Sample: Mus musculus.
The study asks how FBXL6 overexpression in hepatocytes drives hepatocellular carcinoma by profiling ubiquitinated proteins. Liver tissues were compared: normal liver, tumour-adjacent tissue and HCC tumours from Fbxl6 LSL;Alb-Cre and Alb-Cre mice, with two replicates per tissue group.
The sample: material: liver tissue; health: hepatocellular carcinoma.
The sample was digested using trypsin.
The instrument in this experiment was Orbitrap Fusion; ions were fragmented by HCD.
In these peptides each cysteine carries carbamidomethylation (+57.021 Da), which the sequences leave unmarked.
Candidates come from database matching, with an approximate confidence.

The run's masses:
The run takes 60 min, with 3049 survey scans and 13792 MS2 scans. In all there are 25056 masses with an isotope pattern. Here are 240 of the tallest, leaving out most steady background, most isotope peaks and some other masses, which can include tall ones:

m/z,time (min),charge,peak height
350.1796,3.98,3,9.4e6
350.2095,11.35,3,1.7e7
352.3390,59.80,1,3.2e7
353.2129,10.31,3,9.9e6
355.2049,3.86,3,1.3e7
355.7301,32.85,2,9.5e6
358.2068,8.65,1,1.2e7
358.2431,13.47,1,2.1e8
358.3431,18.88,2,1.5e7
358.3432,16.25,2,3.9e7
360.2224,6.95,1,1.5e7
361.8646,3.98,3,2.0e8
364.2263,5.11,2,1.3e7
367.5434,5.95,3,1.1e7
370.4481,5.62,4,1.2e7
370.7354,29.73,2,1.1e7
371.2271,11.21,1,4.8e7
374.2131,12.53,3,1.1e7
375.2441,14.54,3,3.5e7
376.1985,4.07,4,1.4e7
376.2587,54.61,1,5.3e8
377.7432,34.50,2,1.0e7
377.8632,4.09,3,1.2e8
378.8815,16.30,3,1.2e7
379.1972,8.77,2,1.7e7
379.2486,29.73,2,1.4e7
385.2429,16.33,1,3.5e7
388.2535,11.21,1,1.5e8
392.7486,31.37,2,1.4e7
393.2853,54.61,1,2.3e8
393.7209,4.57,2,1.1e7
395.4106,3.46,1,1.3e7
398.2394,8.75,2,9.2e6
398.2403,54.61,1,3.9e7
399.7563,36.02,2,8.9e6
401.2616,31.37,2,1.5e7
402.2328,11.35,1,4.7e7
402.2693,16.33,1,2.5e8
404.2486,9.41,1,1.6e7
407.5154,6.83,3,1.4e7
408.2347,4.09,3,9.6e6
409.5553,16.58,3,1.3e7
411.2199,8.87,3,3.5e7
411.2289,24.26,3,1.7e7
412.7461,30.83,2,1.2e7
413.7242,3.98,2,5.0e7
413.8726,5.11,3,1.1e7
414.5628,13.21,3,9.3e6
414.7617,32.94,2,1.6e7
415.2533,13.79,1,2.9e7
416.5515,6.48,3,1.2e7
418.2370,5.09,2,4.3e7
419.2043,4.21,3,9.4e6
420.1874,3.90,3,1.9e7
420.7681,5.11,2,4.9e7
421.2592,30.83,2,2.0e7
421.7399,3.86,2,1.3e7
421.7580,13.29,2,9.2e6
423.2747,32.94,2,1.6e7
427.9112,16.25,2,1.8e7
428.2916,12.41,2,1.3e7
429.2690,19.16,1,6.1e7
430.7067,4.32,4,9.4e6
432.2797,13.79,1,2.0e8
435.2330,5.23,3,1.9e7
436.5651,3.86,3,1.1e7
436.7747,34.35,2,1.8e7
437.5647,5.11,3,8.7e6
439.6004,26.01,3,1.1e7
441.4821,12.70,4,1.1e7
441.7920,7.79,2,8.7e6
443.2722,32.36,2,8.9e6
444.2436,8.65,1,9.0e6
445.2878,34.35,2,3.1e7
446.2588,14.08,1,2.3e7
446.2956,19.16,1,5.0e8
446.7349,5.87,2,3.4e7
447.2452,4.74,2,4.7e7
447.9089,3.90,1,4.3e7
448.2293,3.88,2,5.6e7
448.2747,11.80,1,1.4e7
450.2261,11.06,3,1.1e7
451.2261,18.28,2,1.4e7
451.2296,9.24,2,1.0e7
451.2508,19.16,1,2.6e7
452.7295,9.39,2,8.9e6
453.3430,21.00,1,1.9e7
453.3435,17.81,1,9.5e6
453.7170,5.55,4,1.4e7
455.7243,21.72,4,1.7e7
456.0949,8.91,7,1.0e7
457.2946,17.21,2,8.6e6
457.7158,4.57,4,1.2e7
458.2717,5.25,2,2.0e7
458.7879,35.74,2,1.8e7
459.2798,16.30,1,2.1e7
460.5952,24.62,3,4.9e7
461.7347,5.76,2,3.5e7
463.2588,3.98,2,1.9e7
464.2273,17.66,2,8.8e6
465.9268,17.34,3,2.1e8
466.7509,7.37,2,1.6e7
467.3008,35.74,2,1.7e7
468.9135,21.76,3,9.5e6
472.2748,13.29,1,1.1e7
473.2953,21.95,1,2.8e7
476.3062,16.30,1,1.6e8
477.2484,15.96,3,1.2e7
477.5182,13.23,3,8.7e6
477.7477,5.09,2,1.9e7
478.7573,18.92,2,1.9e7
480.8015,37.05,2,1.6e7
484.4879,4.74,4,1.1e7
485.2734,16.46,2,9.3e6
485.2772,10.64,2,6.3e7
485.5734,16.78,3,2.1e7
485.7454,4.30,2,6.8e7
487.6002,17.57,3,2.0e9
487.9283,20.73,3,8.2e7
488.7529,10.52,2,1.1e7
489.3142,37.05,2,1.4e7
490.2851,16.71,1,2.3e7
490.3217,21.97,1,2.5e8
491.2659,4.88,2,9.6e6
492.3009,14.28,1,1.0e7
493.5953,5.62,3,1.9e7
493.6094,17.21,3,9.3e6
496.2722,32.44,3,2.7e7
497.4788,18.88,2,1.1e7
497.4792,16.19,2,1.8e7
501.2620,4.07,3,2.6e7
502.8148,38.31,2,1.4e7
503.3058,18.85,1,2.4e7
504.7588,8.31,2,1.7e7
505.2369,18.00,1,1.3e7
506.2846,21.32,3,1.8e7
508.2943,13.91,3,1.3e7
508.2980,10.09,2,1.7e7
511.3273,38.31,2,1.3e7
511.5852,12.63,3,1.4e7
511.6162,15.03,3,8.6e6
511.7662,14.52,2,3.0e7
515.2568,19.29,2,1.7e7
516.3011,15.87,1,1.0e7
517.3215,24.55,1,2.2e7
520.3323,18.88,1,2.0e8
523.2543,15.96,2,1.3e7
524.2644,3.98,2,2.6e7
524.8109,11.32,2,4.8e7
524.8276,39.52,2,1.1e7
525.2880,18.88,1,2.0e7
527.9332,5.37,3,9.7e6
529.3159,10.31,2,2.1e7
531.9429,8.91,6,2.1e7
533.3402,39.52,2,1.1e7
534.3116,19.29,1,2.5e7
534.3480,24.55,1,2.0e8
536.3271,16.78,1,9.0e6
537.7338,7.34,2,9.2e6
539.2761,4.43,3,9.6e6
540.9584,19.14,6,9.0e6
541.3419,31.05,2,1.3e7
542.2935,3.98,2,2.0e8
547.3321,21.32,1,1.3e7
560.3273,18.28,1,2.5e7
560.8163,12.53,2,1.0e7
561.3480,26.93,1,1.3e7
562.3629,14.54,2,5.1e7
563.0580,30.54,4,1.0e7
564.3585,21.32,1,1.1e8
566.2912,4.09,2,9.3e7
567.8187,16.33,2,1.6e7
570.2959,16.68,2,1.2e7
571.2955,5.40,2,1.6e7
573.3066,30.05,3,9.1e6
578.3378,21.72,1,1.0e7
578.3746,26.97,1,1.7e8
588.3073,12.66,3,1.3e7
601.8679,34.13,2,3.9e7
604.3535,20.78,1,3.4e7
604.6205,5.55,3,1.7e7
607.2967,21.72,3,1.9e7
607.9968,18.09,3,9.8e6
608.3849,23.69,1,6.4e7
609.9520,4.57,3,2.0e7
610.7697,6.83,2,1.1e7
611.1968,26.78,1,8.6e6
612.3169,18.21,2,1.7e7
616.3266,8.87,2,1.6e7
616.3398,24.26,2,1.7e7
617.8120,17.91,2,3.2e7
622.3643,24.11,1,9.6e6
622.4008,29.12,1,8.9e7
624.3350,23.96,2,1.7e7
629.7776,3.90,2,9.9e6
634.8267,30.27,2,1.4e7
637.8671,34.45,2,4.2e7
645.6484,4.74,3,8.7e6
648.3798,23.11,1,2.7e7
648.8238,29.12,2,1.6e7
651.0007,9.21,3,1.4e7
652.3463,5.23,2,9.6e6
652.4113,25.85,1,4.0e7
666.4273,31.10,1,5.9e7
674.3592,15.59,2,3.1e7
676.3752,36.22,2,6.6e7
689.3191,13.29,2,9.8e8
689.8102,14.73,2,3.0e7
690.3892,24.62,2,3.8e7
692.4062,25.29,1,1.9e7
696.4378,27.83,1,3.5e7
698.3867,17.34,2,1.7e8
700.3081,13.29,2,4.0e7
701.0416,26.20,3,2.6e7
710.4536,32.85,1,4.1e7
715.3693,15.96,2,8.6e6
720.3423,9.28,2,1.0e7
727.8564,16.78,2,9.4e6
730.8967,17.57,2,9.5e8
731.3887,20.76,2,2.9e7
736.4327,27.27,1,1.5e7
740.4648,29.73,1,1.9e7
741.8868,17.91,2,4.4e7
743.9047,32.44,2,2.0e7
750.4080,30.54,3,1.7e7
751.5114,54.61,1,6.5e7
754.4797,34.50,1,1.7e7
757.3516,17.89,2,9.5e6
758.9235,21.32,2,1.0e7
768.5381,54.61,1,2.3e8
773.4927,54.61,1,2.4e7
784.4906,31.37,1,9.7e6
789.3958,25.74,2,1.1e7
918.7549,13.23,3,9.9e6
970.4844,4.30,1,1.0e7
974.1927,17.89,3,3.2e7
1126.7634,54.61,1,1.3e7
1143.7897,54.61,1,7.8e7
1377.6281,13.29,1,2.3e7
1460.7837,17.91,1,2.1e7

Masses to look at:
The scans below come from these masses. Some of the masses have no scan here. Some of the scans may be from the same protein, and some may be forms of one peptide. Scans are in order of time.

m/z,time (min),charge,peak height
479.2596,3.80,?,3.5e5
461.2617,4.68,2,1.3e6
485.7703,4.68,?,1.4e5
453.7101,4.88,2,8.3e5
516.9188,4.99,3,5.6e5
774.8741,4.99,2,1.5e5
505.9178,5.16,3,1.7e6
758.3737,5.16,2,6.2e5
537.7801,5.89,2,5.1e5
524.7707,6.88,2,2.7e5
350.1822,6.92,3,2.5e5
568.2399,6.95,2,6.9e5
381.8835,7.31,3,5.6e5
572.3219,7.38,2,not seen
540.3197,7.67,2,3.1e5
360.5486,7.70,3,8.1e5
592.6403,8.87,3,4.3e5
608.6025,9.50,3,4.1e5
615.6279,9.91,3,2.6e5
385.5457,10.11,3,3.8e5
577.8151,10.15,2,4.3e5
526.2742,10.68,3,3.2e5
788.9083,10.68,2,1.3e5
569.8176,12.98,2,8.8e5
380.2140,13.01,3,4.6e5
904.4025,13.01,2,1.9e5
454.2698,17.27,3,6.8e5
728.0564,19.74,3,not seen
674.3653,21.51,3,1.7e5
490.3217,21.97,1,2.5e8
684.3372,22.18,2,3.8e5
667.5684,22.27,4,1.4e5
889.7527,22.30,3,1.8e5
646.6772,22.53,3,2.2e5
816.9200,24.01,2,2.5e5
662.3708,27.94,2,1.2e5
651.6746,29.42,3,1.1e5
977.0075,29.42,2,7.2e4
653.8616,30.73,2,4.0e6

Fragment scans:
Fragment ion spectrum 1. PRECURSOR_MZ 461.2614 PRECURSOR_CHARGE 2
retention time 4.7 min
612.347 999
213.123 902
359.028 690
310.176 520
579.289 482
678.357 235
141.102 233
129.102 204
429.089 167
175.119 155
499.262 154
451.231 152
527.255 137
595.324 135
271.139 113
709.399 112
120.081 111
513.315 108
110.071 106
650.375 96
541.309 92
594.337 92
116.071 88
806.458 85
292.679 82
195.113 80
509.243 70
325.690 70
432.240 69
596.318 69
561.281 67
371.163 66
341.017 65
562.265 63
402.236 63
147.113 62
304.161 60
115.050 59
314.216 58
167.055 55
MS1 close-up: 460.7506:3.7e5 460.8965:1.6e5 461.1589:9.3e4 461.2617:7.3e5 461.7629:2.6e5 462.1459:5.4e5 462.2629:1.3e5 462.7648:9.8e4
Labelled peaks:
* 116.071 = y1
* 213.123 = y2
* 310.176 = y3
* 541.309 = b4
* 612.347 = b5
* 709.399 = b6
* 806.458 = b7
* 195.113 = y2-H2O
* 594.337 = b5-H2O
* 595.324 = b5-NH3
* 513.315 = a4
* 499.262 = int. K(+114.04)GQA
Leading candidate: LK(+114.04)GQAPPP 99%
From: Intercellular adhesion molecule 1 (Icam1, P13597)

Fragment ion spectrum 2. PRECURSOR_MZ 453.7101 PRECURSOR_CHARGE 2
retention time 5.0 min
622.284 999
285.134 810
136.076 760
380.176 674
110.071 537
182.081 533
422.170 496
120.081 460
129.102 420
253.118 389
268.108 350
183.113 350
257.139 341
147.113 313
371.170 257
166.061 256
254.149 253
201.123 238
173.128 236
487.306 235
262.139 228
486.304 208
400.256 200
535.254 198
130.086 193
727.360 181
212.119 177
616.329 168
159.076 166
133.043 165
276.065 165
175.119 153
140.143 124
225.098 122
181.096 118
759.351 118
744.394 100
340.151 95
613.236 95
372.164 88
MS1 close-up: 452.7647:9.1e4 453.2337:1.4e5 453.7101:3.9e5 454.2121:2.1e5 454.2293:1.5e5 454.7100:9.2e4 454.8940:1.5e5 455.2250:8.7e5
Labelled peaks:
* 147.113 = y1
* 262.139 = y2
* 422.170 = y3
* 535.254 = y4
* 622.284 = y5
* 759.351 = y6
* 380.176 = y6++
* 285.134 = b2
* 372.164 = b3
* 129.102 = y1-H2O
* 130.086 = y1-NH3
* 371.170 = y6-H2O++
* 257.139 = a2
* 173.128 = int. SL-CO
* 183.113 = int. SL-H2O
* 201.123 = int. SL
* 225.098 = int. HS
* 276.065 = int. CD
* 110.071 = immonium H
* 120.081 = immonium F
* 133.043 = immonium C(cam)
Leading candidate: FHSLCDK 99%
From: Thioredoxin (Txn, P10639)

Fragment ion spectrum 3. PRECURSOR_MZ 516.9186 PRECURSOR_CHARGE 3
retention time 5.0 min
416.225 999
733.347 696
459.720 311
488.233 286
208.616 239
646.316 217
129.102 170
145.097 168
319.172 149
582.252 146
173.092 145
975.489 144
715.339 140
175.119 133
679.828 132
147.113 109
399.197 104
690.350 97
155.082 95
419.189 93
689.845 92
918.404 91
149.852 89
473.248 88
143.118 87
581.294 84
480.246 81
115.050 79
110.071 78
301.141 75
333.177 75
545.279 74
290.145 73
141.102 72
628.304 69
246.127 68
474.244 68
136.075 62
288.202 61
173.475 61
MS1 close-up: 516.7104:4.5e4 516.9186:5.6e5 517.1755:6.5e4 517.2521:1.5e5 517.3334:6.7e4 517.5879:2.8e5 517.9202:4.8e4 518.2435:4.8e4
Labelled peaks:
* 175.119 = y1
* 319.172 = y3
* 416.225 = y4
* 208.616 = y4++
* 646.316 = y6
* 733.347 = y7
* 975.489 = y8
* 173.092 = b2
* 399.197 = y4-NH3
* 628.304 = y6-H2O
* 715.339 = y7-H2O
* 679.828 = y11-H2O++
* 155.082 = b2-H2O
* 145.097 = a2
Leading candidate: ATQCLK(+114.04)SETPGSR 99%
From: Protein transport protein Sec16B (Sec16b, Q91XT4)

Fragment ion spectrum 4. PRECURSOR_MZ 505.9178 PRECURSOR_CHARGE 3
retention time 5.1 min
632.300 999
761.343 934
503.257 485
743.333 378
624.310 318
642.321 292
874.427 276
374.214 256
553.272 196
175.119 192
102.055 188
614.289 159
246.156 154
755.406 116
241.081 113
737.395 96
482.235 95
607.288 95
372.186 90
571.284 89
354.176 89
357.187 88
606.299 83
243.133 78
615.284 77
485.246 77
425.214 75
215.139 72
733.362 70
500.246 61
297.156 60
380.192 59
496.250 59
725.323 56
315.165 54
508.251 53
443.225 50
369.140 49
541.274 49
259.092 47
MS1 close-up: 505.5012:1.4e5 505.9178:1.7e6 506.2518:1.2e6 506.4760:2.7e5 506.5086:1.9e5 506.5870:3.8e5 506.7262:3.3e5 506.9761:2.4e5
Labelled peaks:
* 175.119 = y1
* 246.156 = y2
* 374.214 = y3
* 503.257 = y4
* 632.300 = y5
* 761.343 = y6
* 874.427 = y7
* 372.186 = b2
* 500.246 = b3
* 571.284 = b4
* 642.321 = b5
* 755.406 = b6
* 357.187 = y3-NH3
* 485.246 = y4-H2O
* 614.289 = y5-H2O
* 743.333 = y6-H2O
* 354.176 = b2-H2O
* 482.235 = b3-H2O
* 553.272 = b4-H2O
* 624.310 = b5-H2O
* 737.395 = b6-H2O
* 102.055 = a1
* 215.139 = int. LE-CO
* 241.081 = int. EE-H2O
* 243.133 = int. LE
* 259.092 = int. EE
Leading candidate: EK(+114.04)QAALEEEQAR 99%
From: Phosphatidylinositol-binding clathrin assembly protein (Picalm, Q7M6Y3)

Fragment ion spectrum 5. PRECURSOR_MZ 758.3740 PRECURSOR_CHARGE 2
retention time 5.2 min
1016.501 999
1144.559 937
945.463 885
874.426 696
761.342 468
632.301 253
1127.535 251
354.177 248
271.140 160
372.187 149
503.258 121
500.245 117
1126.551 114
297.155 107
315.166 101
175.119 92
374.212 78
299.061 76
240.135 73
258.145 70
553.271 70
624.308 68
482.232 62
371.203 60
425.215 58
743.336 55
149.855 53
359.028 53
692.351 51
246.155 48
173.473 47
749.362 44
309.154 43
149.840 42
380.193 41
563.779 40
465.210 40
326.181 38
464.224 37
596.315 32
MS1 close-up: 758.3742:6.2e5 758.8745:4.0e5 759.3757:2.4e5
Same neutral mass as scan 4, in a different charge state and at about the same time. Shared peaks include that scan's b3, y1, y2, y3, y4, y5, y6 and y7.
Labelled peaks:
* 175.119 = y1
* 246.155 = y2
* 374.212 = y3
* 503.258 = y4
* 632.301 = y5
* 761.342 = y6
* 874.426 = y7
* 945.463 = y8
* 1016.501 = y9
* 1144.559 = y10
* 372.187 = b2
* 500.245 = b3
* 743.336 = y6-H2O
* 1126.551 = y10-H2O
* 1127.535 = y10-NH3
* 563.779 = y10-H2O++
* 354.177 = b2-H2O
* 482.232 = b3-H2O
* 553.271 = b4-H2O
* 624.308 = b5-H2O
* 749.362 = p-H2O++
* 271.140 = int. QAA
* 371.203 = int. K(+114.04)Q
Leading candidate: EK(+114.04)QAALEEEQAR 99%
From: Phosphatidylinositol-binding clathrin assembly protein (Picalm, Q7M6Y3)

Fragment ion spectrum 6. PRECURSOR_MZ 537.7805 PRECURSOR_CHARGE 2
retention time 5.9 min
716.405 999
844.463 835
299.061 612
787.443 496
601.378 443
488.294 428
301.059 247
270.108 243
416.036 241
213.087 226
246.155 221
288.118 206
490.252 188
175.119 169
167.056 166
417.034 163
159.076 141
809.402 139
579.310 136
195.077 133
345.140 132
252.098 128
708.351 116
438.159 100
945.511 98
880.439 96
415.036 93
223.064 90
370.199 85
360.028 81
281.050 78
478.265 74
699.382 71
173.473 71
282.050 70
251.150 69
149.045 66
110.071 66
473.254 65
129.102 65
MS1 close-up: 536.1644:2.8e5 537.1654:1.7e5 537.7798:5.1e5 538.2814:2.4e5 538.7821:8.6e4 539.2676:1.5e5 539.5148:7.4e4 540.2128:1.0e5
Labelled peaks:
* 175.119 = y1
* 246.155 = y2
* 488.294 = y3
* 601.378 = y4
* 716.405 = y5
* 787.443 = y6
* 844.463 = y7
* 945.511 = y8
* 473.254 = y8++
* 288.118 = b3
* 699.382 = y5-NH3
* 213.087 = b2-H2O
* 270.108 = b3-H2O
* 159.076 = int. TG
* 345.140 = int. TGAD
Leading candidate: (+42.01)-STGADLK(+114.04)AR 99%
From: Probable small intestine urate exporter (Slc17a4, Q5NCM1)

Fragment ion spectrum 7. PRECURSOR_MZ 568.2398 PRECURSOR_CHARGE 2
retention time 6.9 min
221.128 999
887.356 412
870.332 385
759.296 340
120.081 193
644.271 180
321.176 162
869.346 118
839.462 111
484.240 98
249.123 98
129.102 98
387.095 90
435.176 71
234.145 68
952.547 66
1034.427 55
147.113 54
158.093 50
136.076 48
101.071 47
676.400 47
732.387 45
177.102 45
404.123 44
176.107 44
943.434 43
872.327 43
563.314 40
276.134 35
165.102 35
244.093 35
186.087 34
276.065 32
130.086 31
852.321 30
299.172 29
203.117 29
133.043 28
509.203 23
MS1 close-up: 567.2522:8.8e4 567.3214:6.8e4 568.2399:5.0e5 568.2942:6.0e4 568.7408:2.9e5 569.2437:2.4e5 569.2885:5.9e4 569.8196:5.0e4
Labelled peaks:
* 147.113 = y1
* 234.145 = y2
* 321.176 = y3
* 484.240 = y4
* 644.271 = y5
* 759.296 = y6
* 887.356 = y7
* 1034.427 = y8
* 249.123 = b2
* 129.102 = y1-H2O
* 130.086 = y1-NH3
* 869.346 = y7-H2O
* 870.332 = y7-NH3
* 435.176 = y7-H2O++
* 509.203 = y8-NH3++
* 221.128 = a2
* 244.093 = int. QD
* 276.065 = int. DC
* 276.134 = int. FQ
* 404.123 = int. QDC
* 101.071 = immonium Q
* 120.081 = immonium F
* 133.043 = immonium C(cam)
* 136.076 = immonium Y
Leading candidate: TFQDCYSSK 99%
From: Enoyl-CoA hydratase, mitochondrial (Echs1, Q8BH95)

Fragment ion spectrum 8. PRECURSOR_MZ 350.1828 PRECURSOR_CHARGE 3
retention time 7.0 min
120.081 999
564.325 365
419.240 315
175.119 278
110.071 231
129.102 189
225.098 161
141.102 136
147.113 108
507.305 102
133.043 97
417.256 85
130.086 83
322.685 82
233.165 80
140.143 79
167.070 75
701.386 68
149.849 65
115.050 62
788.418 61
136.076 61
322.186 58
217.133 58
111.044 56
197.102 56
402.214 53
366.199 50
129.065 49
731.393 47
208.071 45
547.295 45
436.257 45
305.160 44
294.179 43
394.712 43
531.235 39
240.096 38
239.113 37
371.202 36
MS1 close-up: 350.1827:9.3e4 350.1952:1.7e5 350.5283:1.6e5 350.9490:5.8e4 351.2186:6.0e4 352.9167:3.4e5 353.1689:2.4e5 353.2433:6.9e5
Labelled peaks:
* 175.119 = y1
* 322.186 = y2
* 419.240 = y3
* 371.202 = b2
* 531.235 = b3
* 305.160 = y2-NH3
* 402.214 = y3-NH3
* 120.081 = immonium F
* 133.043 = immonium C(cam)
Leading candidate: K(+114.04)QCVPFR 99%
From: Large ribosomal subunit protein uL22 (Rpl17, Q9CPR4)

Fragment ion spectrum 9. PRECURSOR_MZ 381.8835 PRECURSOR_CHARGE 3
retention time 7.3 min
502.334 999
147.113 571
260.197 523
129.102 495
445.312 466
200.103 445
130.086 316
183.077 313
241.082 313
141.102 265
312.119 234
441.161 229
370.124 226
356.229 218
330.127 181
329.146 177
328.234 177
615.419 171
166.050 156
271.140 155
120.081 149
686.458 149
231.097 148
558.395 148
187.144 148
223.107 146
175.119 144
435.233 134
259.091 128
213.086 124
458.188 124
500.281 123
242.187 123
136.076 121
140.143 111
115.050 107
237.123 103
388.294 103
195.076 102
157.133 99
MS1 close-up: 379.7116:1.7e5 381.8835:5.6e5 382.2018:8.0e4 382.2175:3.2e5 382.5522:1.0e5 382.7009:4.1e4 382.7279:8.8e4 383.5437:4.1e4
Labelled peaks:
* 147.113 = y1
* 260.197 = y2
* 502.334 = y3
* 615.419 = y4
* 686.458 = y5
* 200.103 = b2
* 329.146 = b3
* 458.188 = b4
* 129.102 = y1-H2O
* 130.086 = y1-NH3
* 242.187 = y2-H2O
* 183.077 = b2-NH3
* 312.119 = b3-NH3
* 441.161 = b4-NH3
* 231.097 = int. EE-CO
* 241.082 = int. EE-H2O
* 259.091 = int. EE
* 328.234 = int. IK(+114.04)-CO
* 330.127 = int. EEA
* 356.229 = int. IK(+114.04)
Leading candidate: AQEEAIK(+114.04)LK 99%
From: Intercellular adhesion molecule 1 (Icam1, P13597)

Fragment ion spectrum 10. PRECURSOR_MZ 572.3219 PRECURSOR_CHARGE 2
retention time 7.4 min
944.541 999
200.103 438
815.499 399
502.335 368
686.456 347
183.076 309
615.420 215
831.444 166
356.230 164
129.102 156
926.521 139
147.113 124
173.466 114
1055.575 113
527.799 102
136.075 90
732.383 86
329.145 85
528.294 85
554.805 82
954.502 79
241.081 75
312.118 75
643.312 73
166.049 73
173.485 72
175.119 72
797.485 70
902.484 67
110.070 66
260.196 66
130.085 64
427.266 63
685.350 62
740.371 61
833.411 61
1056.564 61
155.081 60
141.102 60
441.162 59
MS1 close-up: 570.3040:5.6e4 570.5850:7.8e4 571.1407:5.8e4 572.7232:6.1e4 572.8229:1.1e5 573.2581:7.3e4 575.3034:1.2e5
Same neutral mass as scan 9, at another charge and at about the same time. Shared peaks include scan 9's b2, b3, y1, y2, y3, y4 and y5.
Labelled peaks:
* 147.113 = y1
* 260.196 = y2
* 502.335 = y3
* 615.420 = y4
* 686.456 = y5
* 815.499 = y6
* 944.541 = y7
* 200.103 = b2
* 329.145 = b3
* 129.102 = y1-H2O
* 130.085 = y1-NH3
* 797.485 = y6-H2O
* 1055.575 = y8-NH3
* 527.799 = y8-H2O++
* 528.294 = y8-NH3++
* 183.076 = b2-NH3
* 312.118 = b3-NH3
* 441.162 = b4-NH3
* 356.230 = int. IK(+114.04)
* 427.266 = int. AIK(+114.04)
Leading candidate: AQEEAIK(+114.04)LK 99%
From: Intercellular adhesion molecule 1 (Icam1, P13597)

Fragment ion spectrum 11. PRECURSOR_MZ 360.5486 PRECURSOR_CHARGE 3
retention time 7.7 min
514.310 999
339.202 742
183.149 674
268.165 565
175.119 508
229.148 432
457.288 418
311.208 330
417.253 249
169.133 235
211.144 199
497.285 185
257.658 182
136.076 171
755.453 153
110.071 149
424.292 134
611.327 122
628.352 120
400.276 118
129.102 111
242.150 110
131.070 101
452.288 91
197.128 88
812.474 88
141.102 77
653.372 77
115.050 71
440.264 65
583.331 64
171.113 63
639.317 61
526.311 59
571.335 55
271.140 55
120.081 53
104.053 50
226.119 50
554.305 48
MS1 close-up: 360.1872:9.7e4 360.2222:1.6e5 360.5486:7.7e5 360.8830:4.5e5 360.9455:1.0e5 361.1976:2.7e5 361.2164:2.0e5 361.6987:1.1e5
Labelled peaks:
* 175.119 = y1
* 417.253 = y2
* 514.310 = y3
* 257.658 = y3++
* 628.352 = y4
* 812.474 = y6
* 211.144 = b2
* 268.165 = b3
* 339.202 = b4
* 452.288 = b5
* 497.285 = y3-NH3
* 611.327 = y4-NH3
* 183.149 = a2
* 311.208 = a4
* 424.292 = a5
* 171.113 = int. IG
* 242.150 = int. IGA
Leading candidate: PIGALNPK(+114.04)R 99%
From: Neurobeachin (Nbea, Q9EPN1) (or a close relative)

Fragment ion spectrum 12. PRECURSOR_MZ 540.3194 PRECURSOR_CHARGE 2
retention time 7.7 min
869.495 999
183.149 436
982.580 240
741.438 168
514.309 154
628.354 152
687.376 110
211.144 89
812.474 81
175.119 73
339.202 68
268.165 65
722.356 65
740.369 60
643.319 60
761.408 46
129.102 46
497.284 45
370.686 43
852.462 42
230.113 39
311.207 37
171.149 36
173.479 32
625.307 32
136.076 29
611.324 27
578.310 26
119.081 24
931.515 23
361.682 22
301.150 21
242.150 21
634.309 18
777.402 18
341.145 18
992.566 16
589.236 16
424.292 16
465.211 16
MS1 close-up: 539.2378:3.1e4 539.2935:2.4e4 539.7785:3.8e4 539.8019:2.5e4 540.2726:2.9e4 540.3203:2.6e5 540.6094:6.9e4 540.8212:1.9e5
The same neutral mass as scan 11, in a different charge state and at about the same time. The peaks in common include scan 11's b2, b3, b4, y1, y3, y4 and y6.
Labelled peaks:
* 175.119 = y1
* 514.309 = y3
* 628.354 = y4
* 741.438 = y5
* 812.474 = y6
* 869.495 = y7
* 982.580 = y8
* 211.144 = b2
* 268.165 = b3
* 339.202 = b4
* 497.284 = y3-NH3
* 611.324 = y4-NH3
* 852.462 = y7-NH3
* 183.149 = a2
* 311.207 = a4
* 242.150 = int. IGA
Leading candidate: PIGALNPK(+114.04)R 99%
From: Neurobeachin (Nbea, Q9EPN1) (or a close relative)

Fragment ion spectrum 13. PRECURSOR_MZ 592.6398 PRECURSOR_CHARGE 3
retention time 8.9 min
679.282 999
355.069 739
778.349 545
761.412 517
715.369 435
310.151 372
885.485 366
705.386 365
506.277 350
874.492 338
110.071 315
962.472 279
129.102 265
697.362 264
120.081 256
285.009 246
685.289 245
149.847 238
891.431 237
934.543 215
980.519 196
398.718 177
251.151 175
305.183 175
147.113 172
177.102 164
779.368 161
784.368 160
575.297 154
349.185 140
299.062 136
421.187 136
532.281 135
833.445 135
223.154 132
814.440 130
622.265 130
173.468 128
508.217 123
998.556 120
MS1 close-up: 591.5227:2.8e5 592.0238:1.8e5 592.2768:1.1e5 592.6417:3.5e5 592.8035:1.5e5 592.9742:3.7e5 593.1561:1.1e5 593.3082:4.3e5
Labelled peaks:
* 147.113 = y1
* 421.187 = y4
* 508.217 = y5
* 622.265 = y6
* 679.282 = y7
* 778.349 = y8
* 891.431 = y9
* 962.472 = y10
* 715.369 = b6
* 814.440 = b7
* 885.485 = b8
* 998.556 = b9
* 129.102 = y1-H2O
* 697.362 = b6-H2O
* 349.185 = b6-H2O++
* 398.718 = b7-H2O++
Leading candidate: VK(+114.04)SGQTVALVGNSGCGK 99%
From: Phosphatidylcholine translocator ABCB4 (Abcb4, P21440) (or a close relative)

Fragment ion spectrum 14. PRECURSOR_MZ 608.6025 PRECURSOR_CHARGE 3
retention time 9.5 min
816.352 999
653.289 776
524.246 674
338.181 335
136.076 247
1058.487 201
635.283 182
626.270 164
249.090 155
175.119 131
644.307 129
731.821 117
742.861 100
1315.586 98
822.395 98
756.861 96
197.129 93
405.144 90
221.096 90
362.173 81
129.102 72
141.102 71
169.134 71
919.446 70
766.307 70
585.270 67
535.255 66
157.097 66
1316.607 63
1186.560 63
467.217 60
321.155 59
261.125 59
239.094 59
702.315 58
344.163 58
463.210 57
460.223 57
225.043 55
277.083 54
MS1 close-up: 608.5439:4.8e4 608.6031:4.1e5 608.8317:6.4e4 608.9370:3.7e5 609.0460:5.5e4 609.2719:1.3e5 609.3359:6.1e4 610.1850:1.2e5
Labelled peaks:
* 175.119 = y1
* 338.181 = y2
* 524.246 = y4
* 653.289 = y5
* 816.352 = y6
* 1058.487 = y7
* 1315.586 = y9
* 731.821 = y10++
* 249.090 = b2
* 362.173 = b3
* 766.307 = b6
* 321.155 = y2-NH3
* 635.283 = y5-H2O
* 585.270 = y8-NH3++
* 344.163 = b3-H2O
* 702.315 = b6-CH4SO
* 221.096 = a2
* 261.125 = int. IM(+15.99)
* 277.083 = int. M(+15.99)E
* 405.144 = int. M(+15.99)EQ
* 136.076 = immonium Y
Leading candidate: M(+15.99)TIM(+15.99)EQK(+114.04)YEGEYR 99%
From: ATP-binding cassette sub-family D member 3 (Abcd3, P55096)

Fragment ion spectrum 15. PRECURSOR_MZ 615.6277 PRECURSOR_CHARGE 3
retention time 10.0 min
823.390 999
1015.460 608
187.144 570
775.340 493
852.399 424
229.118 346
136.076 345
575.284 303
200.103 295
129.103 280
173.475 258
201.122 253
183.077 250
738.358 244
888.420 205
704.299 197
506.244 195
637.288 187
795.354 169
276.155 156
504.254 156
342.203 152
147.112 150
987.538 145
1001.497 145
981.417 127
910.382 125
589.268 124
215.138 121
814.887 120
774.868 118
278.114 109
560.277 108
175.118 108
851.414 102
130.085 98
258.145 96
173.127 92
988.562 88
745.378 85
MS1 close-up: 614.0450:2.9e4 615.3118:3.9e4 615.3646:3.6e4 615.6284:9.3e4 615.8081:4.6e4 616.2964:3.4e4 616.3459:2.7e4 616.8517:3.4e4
Labelled peaks:
* 147.112 = y1
* 276.155 = y2
* 506.244 = y4
* 637.288 = y5
* 795.354 = y7
* 910.382 = y8
* 981.417 = y9
* 774.868 = y13++
* 823.390 = y14++
* 200.103 = b2
* 129.103 = y1-H2O
* 130.085 = y1-NH3
* 258.145 = y2-H2O
* 183.077 = b2-NH3
* 560.277 = b10-H2O++
Leading candidate: AQPPEVK(+114.04)ADSAMTEEK 99%
From: Solute carrier family 2, facilitated glucose transporter member 9 (Slc2a9, Q3T9X0)

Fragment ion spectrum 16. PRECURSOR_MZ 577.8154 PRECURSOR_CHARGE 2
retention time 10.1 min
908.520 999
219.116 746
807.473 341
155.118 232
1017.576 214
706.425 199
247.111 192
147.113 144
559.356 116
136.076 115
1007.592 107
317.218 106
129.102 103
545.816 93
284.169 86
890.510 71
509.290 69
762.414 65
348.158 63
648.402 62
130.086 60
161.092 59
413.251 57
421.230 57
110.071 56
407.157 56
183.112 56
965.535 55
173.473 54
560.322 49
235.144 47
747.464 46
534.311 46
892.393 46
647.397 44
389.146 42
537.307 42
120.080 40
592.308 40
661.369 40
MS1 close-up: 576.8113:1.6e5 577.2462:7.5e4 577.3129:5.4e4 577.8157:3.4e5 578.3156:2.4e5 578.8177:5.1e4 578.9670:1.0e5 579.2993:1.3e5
Labelled peaks:
* 147.113 = y1
* 317.218 = y3
* 559.356 = y4
* 706.425 = y5
* 807.473 = y6
* 908.520 = y7
* 1007.592 = y8
* 247.111 = b2
* 348.158 = b3
* 129.102 = y1-H2O
* 130.086 = y1-NH3
* 890.510 = y7-H2O
* 183.112 = b2-CH4SO
* 219.116 = a2
* 545.816 = p-CH4SO++
* 413.251 = int. K(+114.04)GI
* 560.322 = int. FK(+114.04)GI
* 592.308 = int. TTFK(+114.04)
* 120.080 = immonium F
Leading candidate: M(+15.99)VTTFK(+114.04)GIK 99%
From: Fatty acid-binding protein, liver (Fabp1, P12710)

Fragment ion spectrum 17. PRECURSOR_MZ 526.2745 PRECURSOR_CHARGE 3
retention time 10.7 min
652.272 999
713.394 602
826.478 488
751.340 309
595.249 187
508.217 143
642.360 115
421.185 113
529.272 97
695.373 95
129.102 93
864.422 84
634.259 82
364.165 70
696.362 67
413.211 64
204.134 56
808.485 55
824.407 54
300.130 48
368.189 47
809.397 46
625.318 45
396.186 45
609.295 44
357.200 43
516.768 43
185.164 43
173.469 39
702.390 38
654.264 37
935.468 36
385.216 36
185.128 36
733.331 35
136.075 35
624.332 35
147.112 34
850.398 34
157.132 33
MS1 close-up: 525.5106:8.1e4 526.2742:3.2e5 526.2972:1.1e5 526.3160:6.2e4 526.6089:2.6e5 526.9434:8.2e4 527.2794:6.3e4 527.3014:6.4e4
Labelled peaks:
* 147.112 = y1
* 204.134 = y2
* 364.165 = y3
* 421.185 = y4
* 508.217 = y5
* 595.249 = y6
* 652.272 = y7
* 751.340 = y8
* 864.422 = y9
* 935.468 = y10
* 529.272 = b4
* 642.360 = b5
* 713.394 = b6
* 357.200 = b6++
* 826.478 = b7
* 129.102 = y1-H2O
* 634.259 = y7-H2O
* 733.331 = y8-H2O
* 696.362 = b6-NH3
* 157.132 = int. LA-CO
* 185.128 = int. LA
Leading candidate: K(+114.04)GQTLALVGSSGCGK 99%
From: Phosphatidylcholine translocator ABCB4 (Abcb4, P21440) (or a close relative)

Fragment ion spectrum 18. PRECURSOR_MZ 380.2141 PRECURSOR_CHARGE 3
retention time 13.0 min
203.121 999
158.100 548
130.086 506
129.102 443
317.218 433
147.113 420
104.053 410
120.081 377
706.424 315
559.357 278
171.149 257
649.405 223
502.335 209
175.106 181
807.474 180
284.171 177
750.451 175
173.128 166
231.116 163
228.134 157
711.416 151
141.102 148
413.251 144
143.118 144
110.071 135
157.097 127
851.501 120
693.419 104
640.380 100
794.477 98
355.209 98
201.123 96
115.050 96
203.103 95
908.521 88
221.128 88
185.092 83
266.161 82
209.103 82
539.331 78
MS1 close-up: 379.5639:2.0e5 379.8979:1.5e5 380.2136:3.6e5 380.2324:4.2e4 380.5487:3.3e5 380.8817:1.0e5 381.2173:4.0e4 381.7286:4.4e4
Compared with scan 16, this peptide measures about 16.00 Da lighter. Shared peaks include scan 16's y1, y3, y4, y5, y6 and y7. Shifted by that mass: that scan's b2 to 231.116.
Labelled peaks:
* 147.113 = y1
* 317.218 = y3
* 559.357 = y4
* 706.424 = y5
* 807.474 = y6
* 908.521 = y7
* 231.116 = b2
* 129.102 = y1-H2O
* 130.086 = y1-NH3
* 203.121 = a2
* 173.128 = int. VT-CO
* 175.106 = int. TT-CO
* 185.092 = int. TT-H2O
* 201.123 = int. VT
* 203.103 = int. TT
* 413.251 = int. K(+114.04)GI
* 104.053 = immonium M
* 120.081 = immonium F
Leading candidate: MVTTFK(+114.04)GIK 99%
From: Fatty acid-binding protein, liver (Fabp1, P12710)

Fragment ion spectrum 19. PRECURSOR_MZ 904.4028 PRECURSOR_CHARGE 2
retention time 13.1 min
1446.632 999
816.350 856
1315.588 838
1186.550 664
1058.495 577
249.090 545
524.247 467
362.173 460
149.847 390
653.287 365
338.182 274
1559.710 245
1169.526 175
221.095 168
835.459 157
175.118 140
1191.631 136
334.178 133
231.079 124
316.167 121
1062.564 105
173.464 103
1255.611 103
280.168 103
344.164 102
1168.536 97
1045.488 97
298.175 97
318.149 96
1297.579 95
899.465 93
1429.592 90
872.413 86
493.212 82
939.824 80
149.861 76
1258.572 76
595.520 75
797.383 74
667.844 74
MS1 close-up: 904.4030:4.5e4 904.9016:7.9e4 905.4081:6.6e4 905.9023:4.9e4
Relative to scan 14, the neutral mass is about 15.99 Da lighter. The peaks in common include that scan's b3, y1, y2, y4, y5, y6, y7 and y9.
Labelled peaks:
* 175.118 = y1
* 338.182 = y2
* 524.247 = y4
* 653.287 = y5
* 816.350 = y6
* 1058.495 = y7
* 1186.550 = y8
* 1315.588 = y9
* 1446.632 = y10
* 1559.710 = y11
* 249.090 = b2
* 362.173 = b3
* 493.212 = b4
* 1168.536 = y8-H2O
* 1169.526 = y8-NH3
* 1297.579 = y9-H2O
* 1429.592 = y10-NH3
* 231.079 = b2-H2O
* 298.175 = b3-CH4SO
* 344.164 = b3-H2O
* 221.095 = a2
* 334.178 = a3
Leading candidate: M(+15.99)TIMEQK(+114.04)YEGEYR 99%
From: ATP-binding cassette sub-family D member 3 (Abcd3, P55096)

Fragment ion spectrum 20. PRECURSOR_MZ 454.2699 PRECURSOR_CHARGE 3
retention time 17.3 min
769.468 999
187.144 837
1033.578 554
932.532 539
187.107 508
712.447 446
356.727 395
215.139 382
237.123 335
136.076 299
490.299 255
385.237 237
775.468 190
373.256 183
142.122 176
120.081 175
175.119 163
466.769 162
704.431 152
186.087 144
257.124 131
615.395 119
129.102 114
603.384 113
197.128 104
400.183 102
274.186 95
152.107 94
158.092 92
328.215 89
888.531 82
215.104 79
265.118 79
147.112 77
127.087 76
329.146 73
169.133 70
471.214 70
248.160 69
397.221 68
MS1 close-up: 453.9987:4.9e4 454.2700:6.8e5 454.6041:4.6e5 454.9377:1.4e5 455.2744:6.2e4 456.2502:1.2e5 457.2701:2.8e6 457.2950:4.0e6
Labelled peaks:
* 175.119 = y1
* 274.186 = y2
* 373.256 = y3
* 615.395 = y4
* 712.447 = y5
* 356.727 = y5++
* 769.468 = y6
* 385.237 = y6++
* 932.532 = y7
* 466.769 = y7++
* 1033.578 = y8
* 215.139 = b2
* 158.092 = y1-NH3
* 197.128 = b2-H2O
* 187.144 = a2
* 237.123 = int. TY-CO
* 265.118 = int. TY
* 397.221 = int. GPK(+114.04)
* 136.076 = immonium Y
Leading candidate: LTITYGPK(+114.04)VVR 99%
From: Fatty acid-binding protein, liver (Fabp1, P12710)

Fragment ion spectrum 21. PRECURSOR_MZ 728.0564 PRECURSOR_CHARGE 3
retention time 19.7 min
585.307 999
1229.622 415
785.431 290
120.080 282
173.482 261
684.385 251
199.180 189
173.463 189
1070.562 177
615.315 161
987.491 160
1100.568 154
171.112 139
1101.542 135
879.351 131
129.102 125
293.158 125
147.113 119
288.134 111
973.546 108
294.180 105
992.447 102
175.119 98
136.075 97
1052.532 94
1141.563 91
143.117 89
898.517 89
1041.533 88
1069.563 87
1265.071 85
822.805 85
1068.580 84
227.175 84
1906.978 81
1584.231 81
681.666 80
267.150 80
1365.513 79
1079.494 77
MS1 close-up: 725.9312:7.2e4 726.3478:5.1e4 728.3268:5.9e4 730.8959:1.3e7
Labelled peaks:
* 175.119 = y1
* 585.307 = y6
* 293.158 = y6++
* 684.385 = y7
* 785.431 = y8
* 898.517 = y9
* 1070.562 = y11
* 171.112 = b2
* 1052.532 = y11-H2O
* 143.117 = a2
Leading candidate: VAASK(+114.04)LTQQAGDLTVPAGGQR 90%
From: Arfaptin-1 (Arfip1, G5E8V9)

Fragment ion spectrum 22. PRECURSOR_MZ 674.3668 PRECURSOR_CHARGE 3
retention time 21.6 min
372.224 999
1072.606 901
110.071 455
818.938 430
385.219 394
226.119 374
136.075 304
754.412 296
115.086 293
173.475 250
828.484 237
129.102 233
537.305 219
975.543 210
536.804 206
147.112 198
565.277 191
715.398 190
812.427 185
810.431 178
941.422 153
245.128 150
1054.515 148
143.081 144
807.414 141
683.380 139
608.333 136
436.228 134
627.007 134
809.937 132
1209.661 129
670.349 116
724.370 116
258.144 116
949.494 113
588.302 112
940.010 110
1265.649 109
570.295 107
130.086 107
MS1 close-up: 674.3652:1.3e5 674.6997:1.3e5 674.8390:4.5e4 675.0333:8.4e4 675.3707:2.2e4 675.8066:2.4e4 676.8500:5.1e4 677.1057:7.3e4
Labelled peaks:
* 147.112 = y1
* 372.224 = y3
* 715.398 = y6
* 828.484 = y7
* 975.543 = y8
* 1072.606 = y9
* 536.804 = y9++
* 1209.661 = y10
* 754.412 = y13++
* 818.938 = y14++
* 940.010 = y15++
* 627.007 = y15+++
* 143.081 = b2
* 385.219 = b3
* 812.427 = b7
* 949.494 = b8
* 129.102 = y1-H2O
* 130.086 = y1-NH3
* 258.144 = y2-NH3
* 809.937 = y14-H2O++
* 810.431 = y14-NH3++
* 588.302 = b10-H2O++
* 115.086 = a2
* 226.119 = int. PQ
* 245.128 = int. PF
* 436.228 = int. ANIH
* 110.071 = immonium H
* 537.305 = y9++ M+1
Leading candidate: AAK(+114.04)EANIHPFIETLPQK 99%
From: Phosphatidylcholine translocator ABCB4 (Abcb4, P21440)

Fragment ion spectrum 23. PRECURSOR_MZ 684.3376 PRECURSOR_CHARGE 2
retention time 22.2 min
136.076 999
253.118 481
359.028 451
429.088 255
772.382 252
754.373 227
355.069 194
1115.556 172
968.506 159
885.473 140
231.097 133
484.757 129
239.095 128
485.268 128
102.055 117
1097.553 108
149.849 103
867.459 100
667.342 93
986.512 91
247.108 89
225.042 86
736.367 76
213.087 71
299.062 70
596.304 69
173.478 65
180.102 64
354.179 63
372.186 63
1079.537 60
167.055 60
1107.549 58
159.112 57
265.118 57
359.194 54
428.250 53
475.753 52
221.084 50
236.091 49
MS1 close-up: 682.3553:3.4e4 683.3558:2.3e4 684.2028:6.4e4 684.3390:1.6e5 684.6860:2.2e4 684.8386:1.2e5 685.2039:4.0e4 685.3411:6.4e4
Labelled peaks:
* 253.118 = y2
* 754.373 = y7
* 372.186 = b2
* 485.268 = b3
* 772.382 = b6
* 885.473 = b7
* 986.512 = b8
* 1115.556 = b9
* 354.179 = b2-H2O
* 667.342 = b5-H2O
* 867.459 = b7-H2O
* 968.506 = b8-H2O
* 484.757 = b8-H2O++
* 1097.553 = b9-H2O
* 102.055 = a1
* 213.087 = int. TE-H2O
* 231.097 = int. TE
* 136.076 = immonium Y
Leading candidate: EK(+114.04)LEASITEYA 99%
From: Thioredoxin (Txn, P10639)

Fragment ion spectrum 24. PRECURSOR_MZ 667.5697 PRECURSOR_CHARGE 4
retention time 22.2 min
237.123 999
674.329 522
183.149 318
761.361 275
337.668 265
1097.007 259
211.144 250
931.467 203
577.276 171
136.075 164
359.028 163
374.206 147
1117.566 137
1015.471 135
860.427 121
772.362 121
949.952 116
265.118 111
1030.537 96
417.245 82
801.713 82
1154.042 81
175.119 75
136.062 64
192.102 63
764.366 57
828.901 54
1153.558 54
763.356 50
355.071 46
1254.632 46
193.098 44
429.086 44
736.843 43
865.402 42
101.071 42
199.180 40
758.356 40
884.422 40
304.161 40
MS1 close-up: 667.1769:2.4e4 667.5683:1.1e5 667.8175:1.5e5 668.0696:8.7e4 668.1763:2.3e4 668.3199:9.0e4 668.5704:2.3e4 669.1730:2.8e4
Labelled peaks:
* 175.119 = y1
* 304.161 = y2
* 417.245 = y3
* 577.276 = y4
* 674.329 = y5
* 337.668 = y5++
* 761.361 = y6
* 860.427 = y7
* 931.467 = y8
* 1030.537 = y9
* 1117.566 = y10
* 1254.632 = y11
* 828.901 = y13++
* 949.952 = y15++
* 1015.471 = y16++
* 1097.007 = y17++
* 801.713 = y19+++
* 265.118 = b2
* 884.422 = y14-NH3++
* 237.123 = a2
* 183.149 = int. PL-CO
* 211.144 = int. PL
* 374.206 = int. YPL
* 101.071 = immonium Q
* 136.075 = immonium Y
Leading candidate: TYPLYMNQK(+114.04)CHSVAVSPCIER 99%
From: N-myc-interactor (Nmi, O35309)

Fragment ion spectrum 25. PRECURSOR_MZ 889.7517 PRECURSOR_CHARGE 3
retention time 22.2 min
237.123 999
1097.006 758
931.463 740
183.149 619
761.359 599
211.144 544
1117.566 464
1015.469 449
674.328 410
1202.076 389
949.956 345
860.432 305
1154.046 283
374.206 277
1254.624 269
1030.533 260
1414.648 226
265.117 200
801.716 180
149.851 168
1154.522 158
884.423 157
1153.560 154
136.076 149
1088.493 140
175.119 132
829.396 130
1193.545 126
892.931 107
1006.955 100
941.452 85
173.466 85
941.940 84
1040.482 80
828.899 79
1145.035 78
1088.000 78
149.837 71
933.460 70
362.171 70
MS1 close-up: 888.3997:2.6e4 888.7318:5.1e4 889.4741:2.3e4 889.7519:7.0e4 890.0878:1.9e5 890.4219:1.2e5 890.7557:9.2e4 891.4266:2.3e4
The same neutral mass as scan 24, at another charge and at about the same time. Shared peaks include scan 24's y9, y10, y11, y13++, y15++, y16++, y17++ and y19+++.
Labelled peaks:
* 175.119 = y1
* 674.328 = y5
* 761.359 = y6
* 860.432 = y7
* 931.463 = y8
* 1030.533 = y9
* 1117.566 = y10
* 1254.624 = y11
* 1414.648 = y12
* 828.899 = y13++
* 892.931 = y14++
* 949.956 = y15++
* 1015.469 = y16++
* 1097.006 = y17++
* 1202.076 = y19++
* 801.716 = y19+++
* 265.117 = b2
* 362.171 = b3
* 884.423 = y14-NH3++
* 1006.955 = y16-NH3++
* 1088.000 = y17-H2O++
* 1088.493 = y17-NH3++
* 1145.035 = y18-NH3++
* 1193.545 = y19-NH3++
* 237.123 = a2
* 183.149 = int. PL-CO
* 211.144 = int. PL
* 374.206 = int. YPL
* 136.076 = immonium Y
* 829.396 = y13++ M+1
Leading candidate: TYPLYMNQK(+114.04)CHSVAVSPCIER 99%
From: N-myc-interactor (Nmi, O35309)

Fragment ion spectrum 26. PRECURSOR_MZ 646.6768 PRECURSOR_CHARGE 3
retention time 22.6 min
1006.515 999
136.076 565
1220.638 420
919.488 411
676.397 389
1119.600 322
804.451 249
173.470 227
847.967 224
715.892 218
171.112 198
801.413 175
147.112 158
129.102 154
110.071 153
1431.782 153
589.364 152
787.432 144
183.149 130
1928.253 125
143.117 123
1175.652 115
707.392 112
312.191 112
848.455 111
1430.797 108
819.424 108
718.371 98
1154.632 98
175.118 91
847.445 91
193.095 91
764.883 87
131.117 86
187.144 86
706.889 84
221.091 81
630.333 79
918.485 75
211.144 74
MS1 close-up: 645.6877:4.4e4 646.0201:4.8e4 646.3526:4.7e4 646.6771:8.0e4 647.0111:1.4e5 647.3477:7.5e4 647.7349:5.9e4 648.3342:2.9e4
Labelled peaks:
* 147.112 = y1
* 589.364 = y4
* 676.397 = y5
* 804.451 = y6
* 919.488 = y7
* 1006.515 = y8
* 1119.600 = y9
* 1220.638 = y10
* 1430.797 = y12
* 715.892 = y12++
* 171.112 = b2
* 718.371 = b7
* 819.424 = b8
* 129.102 = y1-H2O
* 787.432 = y6-NH3
* 706.889 = y12-H2O++
* 707.392 = y12-NH3++
* 801.413 = b8-H2O
* 143.117 = a2
* 183.149 = int. PL-CO
* 193.095 = int. GY-CO
* 211.144 = int. PL
* 221.091 = int. GY
* 312.191 = int. PLT
* 136.076 = immonium Y
Leading candidate: IGYSSPLTLSDQSSK(+114.04)IK 99%
From: Long-chain-fatty-acid--CoA ligase 4 (Acsl4, Q9QUJ7)

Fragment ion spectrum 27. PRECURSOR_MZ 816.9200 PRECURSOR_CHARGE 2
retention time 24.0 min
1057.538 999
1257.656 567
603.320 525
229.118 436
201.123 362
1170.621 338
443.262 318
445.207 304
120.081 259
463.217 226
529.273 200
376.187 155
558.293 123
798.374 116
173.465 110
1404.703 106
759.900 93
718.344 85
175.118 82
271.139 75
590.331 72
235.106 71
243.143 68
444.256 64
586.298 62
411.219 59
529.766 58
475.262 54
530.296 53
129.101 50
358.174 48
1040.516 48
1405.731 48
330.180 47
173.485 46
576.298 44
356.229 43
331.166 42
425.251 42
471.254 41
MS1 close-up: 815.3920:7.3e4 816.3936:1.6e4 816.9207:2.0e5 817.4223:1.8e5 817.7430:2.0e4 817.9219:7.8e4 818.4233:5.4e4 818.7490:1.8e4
Labelled peaks:
* 175.118 = y1
* 475.262 = y4
* 603.320 = y5
* 718.344 = y6
* 1057.538 = y8
* 529.273 = y8++
* 1170.621 = y9
* 1257.656 = y10
* 1404.703 = y11
* 229.118 = b2
* 376.187 = b3
* 463.217 = b4
* 576.298 = b5
* 586.298 = y5-NH3
* 798.374 = y7-NH3
* 1040.516 = y8-NH3
* 358.174 = b3-H2O
* 445.207 = b4-H2O
* 558.293 = b5-H2O
* 201.123 = a2
* 235.106 = int. FS
* 356.229 = int. LK(+114.04)
* 425.251 = int. SLK(+114.04)-H2O
* 443.262 = int. SLK(+114.04)
* 590.331 = int. FSLK(+114.04)
* 120.081 = immonium F
Leading candidate: DLFSLK(+114.04)PDQSNVR 99%
From: Solute carrier family 12 member 7 (Slc12a7, Q9WVL3)

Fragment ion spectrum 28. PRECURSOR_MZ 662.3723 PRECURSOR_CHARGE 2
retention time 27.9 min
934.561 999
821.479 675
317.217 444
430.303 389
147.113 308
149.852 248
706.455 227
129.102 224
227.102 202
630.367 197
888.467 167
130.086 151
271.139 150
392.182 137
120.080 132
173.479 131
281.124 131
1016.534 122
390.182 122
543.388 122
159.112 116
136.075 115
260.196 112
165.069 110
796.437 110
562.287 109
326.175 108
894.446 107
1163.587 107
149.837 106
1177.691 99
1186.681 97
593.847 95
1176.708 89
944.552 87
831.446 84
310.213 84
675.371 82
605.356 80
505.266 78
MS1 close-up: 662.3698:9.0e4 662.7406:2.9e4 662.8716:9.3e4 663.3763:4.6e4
Labelled peaks:
* 147.113 = y1
* 260.196 = y2
* 317.217 = y3
* 430.303 = y4
* 543.388 = y5
* 706.455 = y6
* 821.479 = y7
* 934.561 = y8
* 1176.708 = y9
* 390.182 = b2
* 894.446 = b6
* 129.102 = y1-H2O
* 130.086 = y1-NH3
* 392.182 = int. LDY
* 505.266 = int. LDYI
* 136.075 = immonium Y
Leading candidate: M(+15.99)K(+114.04)LDYILGLK 99%
From: Small ribosomal subunit protein uS4 (Rps9, Q6ZWN5)

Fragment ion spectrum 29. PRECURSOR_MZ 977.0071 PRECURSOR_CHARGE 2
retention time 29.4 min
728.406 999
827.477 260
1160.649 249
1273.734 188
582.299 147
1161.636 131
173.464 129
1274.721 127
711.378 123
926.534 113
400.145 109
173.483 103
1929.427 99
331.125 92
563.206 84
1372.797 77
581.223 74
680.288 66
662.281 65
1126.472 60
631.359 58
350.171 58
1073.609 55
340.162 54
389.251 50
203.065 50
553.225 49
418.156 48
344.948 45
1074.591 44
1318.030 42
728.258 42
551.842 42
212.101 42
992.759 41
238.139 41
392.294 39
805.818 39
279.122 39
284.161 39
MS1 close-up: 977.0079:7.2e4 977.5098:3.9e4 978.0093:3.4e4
Labelled peaks:
* 389.251 = y2
* 631.359 = y4
* 728.406 = y5
* 827.477 = y6
* 926.534 = y7
* 1073.609 = y8
* 1160.649 = y9
* 1273.734 = y10
* 1372.797 = y11
* 203.065 = b2
* 331.125 = b3
* 418.156 = b4
* 581.223 = b5
* 680.288 = b6
* 711.378 = y5-NH3
* 400.145 = b4-H2O
* 563.206 = b5-H2O
* 662.281 = b6-H2O
* 553.225 = a5
* 212.101 = int. PN
* 340.162 = int. PNQ
* 350.171 = int. SYV
* 582.299 = int. PNQK(+114.04)
Leading candidate: SDQSYVISFVVPNQK(+114.04)K 99%
From: Long-chain-fatty-acid--CoA ligase 4 (Acsl4, Q9QUJ7)

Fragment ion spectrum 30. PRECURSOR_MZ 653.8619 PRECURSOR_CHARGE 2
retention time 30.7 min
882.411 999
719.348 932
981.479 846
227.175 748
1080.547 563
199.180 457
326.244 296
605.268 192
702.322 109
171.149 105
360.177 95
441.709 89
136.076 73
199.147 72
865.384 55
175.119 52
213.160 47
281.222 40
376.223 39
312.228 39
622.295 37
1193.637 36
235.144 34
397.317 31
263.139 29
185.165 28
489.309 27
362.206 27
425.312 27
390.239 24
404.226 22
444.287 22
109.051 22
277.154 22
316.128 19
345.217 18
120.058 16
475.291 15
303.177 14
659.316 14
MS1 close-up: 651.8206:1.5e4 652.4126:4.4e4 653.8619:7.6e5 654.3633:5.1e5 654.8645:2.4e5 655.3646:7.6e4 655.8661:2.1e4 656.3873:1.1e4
Labelled peaks: none
Leading candidate: no confident match

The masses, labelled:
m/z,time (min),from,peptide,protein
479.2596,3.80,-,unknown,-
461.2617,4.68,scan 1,LK(+114.04)GQAPPP,Icam1
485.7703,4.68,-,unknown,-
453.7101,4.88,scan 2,FHSLCDK,Txn
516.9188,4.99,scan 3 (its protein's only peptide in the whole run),ATQCLK(+114.04)SETPGSR,Sec16b (rests on one peptide)
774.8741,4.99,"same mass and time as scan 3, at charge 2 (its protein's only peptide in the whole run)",ATQCLK(+114.04)SETPGSR,Sec16b (rests on one peptide)
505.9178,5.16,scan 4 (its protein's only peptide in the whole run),EK(+114.04)QAALEEEQAR,Picalm (rests on one peptide)
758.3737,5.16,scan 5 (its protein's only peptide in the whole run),EK(+114.04)QAALEEEQAR,Picalm (rests on one peptide)
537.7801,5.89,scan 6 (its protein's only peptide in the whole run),(+42.01)-STGADLK(+114.04)AR,Slc17a4 (rests on one peptide)
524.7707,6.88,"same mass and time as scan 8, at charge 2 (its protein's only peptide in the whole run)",K(+114.04)QCVPFR,Rpl17 (rests on one peptide)
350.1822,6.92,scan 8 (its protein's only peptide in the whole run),K(+114.04)QCVPFR,Rpl17 (rests on one peptide)
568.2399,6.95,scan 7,TFQDCYSSK,Echs1
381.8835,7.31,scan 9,AQEEAIK(+114.04)LK,Icam1
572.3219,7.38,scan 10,AQEEAIK(+114.04)LK,Icam1
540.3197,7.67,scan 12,PIGALNPK(+114.04)R,Nbea (or a close relative)
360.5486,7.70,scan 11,PIGALNPK(+114.04)R,Nbea (or a close relative)
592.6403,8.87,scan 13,VK(+114.04)SGQTVALVGNSGCGK,Abcb4 (or a close relative)
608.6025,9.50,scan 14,M(+15.99)TIM(+15.99)EQK(+114.04)YEGEYR,Abcd3
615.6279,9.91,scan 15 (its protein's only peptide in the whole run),AQPPEVK(+114.04)ADSAMTEEK,Slc2a9 (rests on one peptide)
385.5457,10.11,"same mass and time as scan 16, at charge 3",M(+15.99)VTTFK(+114.04)GIK,Fabp1
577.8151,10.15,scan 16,M(+15.99)VTTFK(+114.04)GIK,Fabp1
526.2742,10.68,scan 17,K(+114.04)GQTLALVGSSGCGK,Abcb4 (or a close relative)
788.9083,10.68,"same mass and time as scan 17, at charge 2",K(+114.04)GQTLALVGSSGCGK,Abcb4 (or a close relative)
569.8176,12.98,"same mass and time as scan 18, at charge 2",MVTTFK(+114.04)GIK,Fabp1
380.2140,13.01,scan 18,MVTTFK(+114.04)GIK,Fabp1
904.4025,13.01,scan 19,M(+15.99)TIMEQK(+114.04)YEGEYR,Abcd3
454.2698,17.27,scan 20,LTITYGPK(+114.04)VVR,Fabp1
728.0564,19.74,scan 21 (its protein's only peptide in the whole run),VAASK(+114.04)LTQQAGDLTVPAGGQR,Arfip1 (rests on one peptide)
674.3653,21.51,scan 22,AAK(+114.04)EANIHPFIETLPQK,Abcb4
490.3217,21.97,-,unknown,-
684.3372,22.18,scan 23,EK(+114.04)LEASITEYA,Txn
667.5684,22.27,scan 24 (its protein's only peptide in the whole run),TYPLYMNQK(+114.04)CHSVAVSPCIER,Nmi (rests on one peptide)
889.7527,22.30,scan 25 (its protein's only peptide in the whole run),TYPLYMNQK(+114.04)CHSVAVSPCIER,Nmi (rests on one peptide)
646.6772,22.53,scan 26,IGYSSPLTLSDQSSK(+114.04)IK,Acsl4
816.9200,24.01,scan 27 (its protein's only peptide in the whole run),DLFSLK(+114.04)PDQSNVR,Slc12a7 (rests on one peptide)
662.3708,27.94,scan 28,M(+15.99)K(+114.04)LDYILGLK,Rps9
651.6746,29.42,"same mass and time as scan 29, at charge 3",SDQSYVISFVVPNQK(+114.04)K,Acsl4
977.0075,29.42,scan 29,SDQSYVISFVVPNQK(+114.04)K,Acsl4
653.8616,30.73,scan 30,unknown,-

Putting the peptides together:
- Scans 1, 9 and 10: 2 peptides of Intercellular adhesion molecule 1 (Icam1, P13597). These scans cover residues 523-537 of its 537 residues.
- Scans 2 and 23: 2 peptides of Thioredoxin (Txn, P10639). These scans cover residues 42-48 and 95-105 of its 105 residues.
- Scans 13, 17 and 22: 3 peptides of Phosphatidylcholine translocator ABCB4 (Abcb4, P21440). These scans cover residues 416-432, 1058-1072 and 1144-1160 of its 1276 residues. 2 of the peptides could also come from a close relative.
- Scans 16, 18 and 20: 2 peptides of Fatty acid-binding protein, liver (Fabp1, P12710). These scans cover residues 50-60 and 91-99 of its 127 residues.
- Scans 26 and 29: 2 peptides of Long-chain-fatty-acid--CoA ligase 4 (Acsl4, Q9QUJ7). These scans cover residues 340-356 and 607-622 of its 711 residues.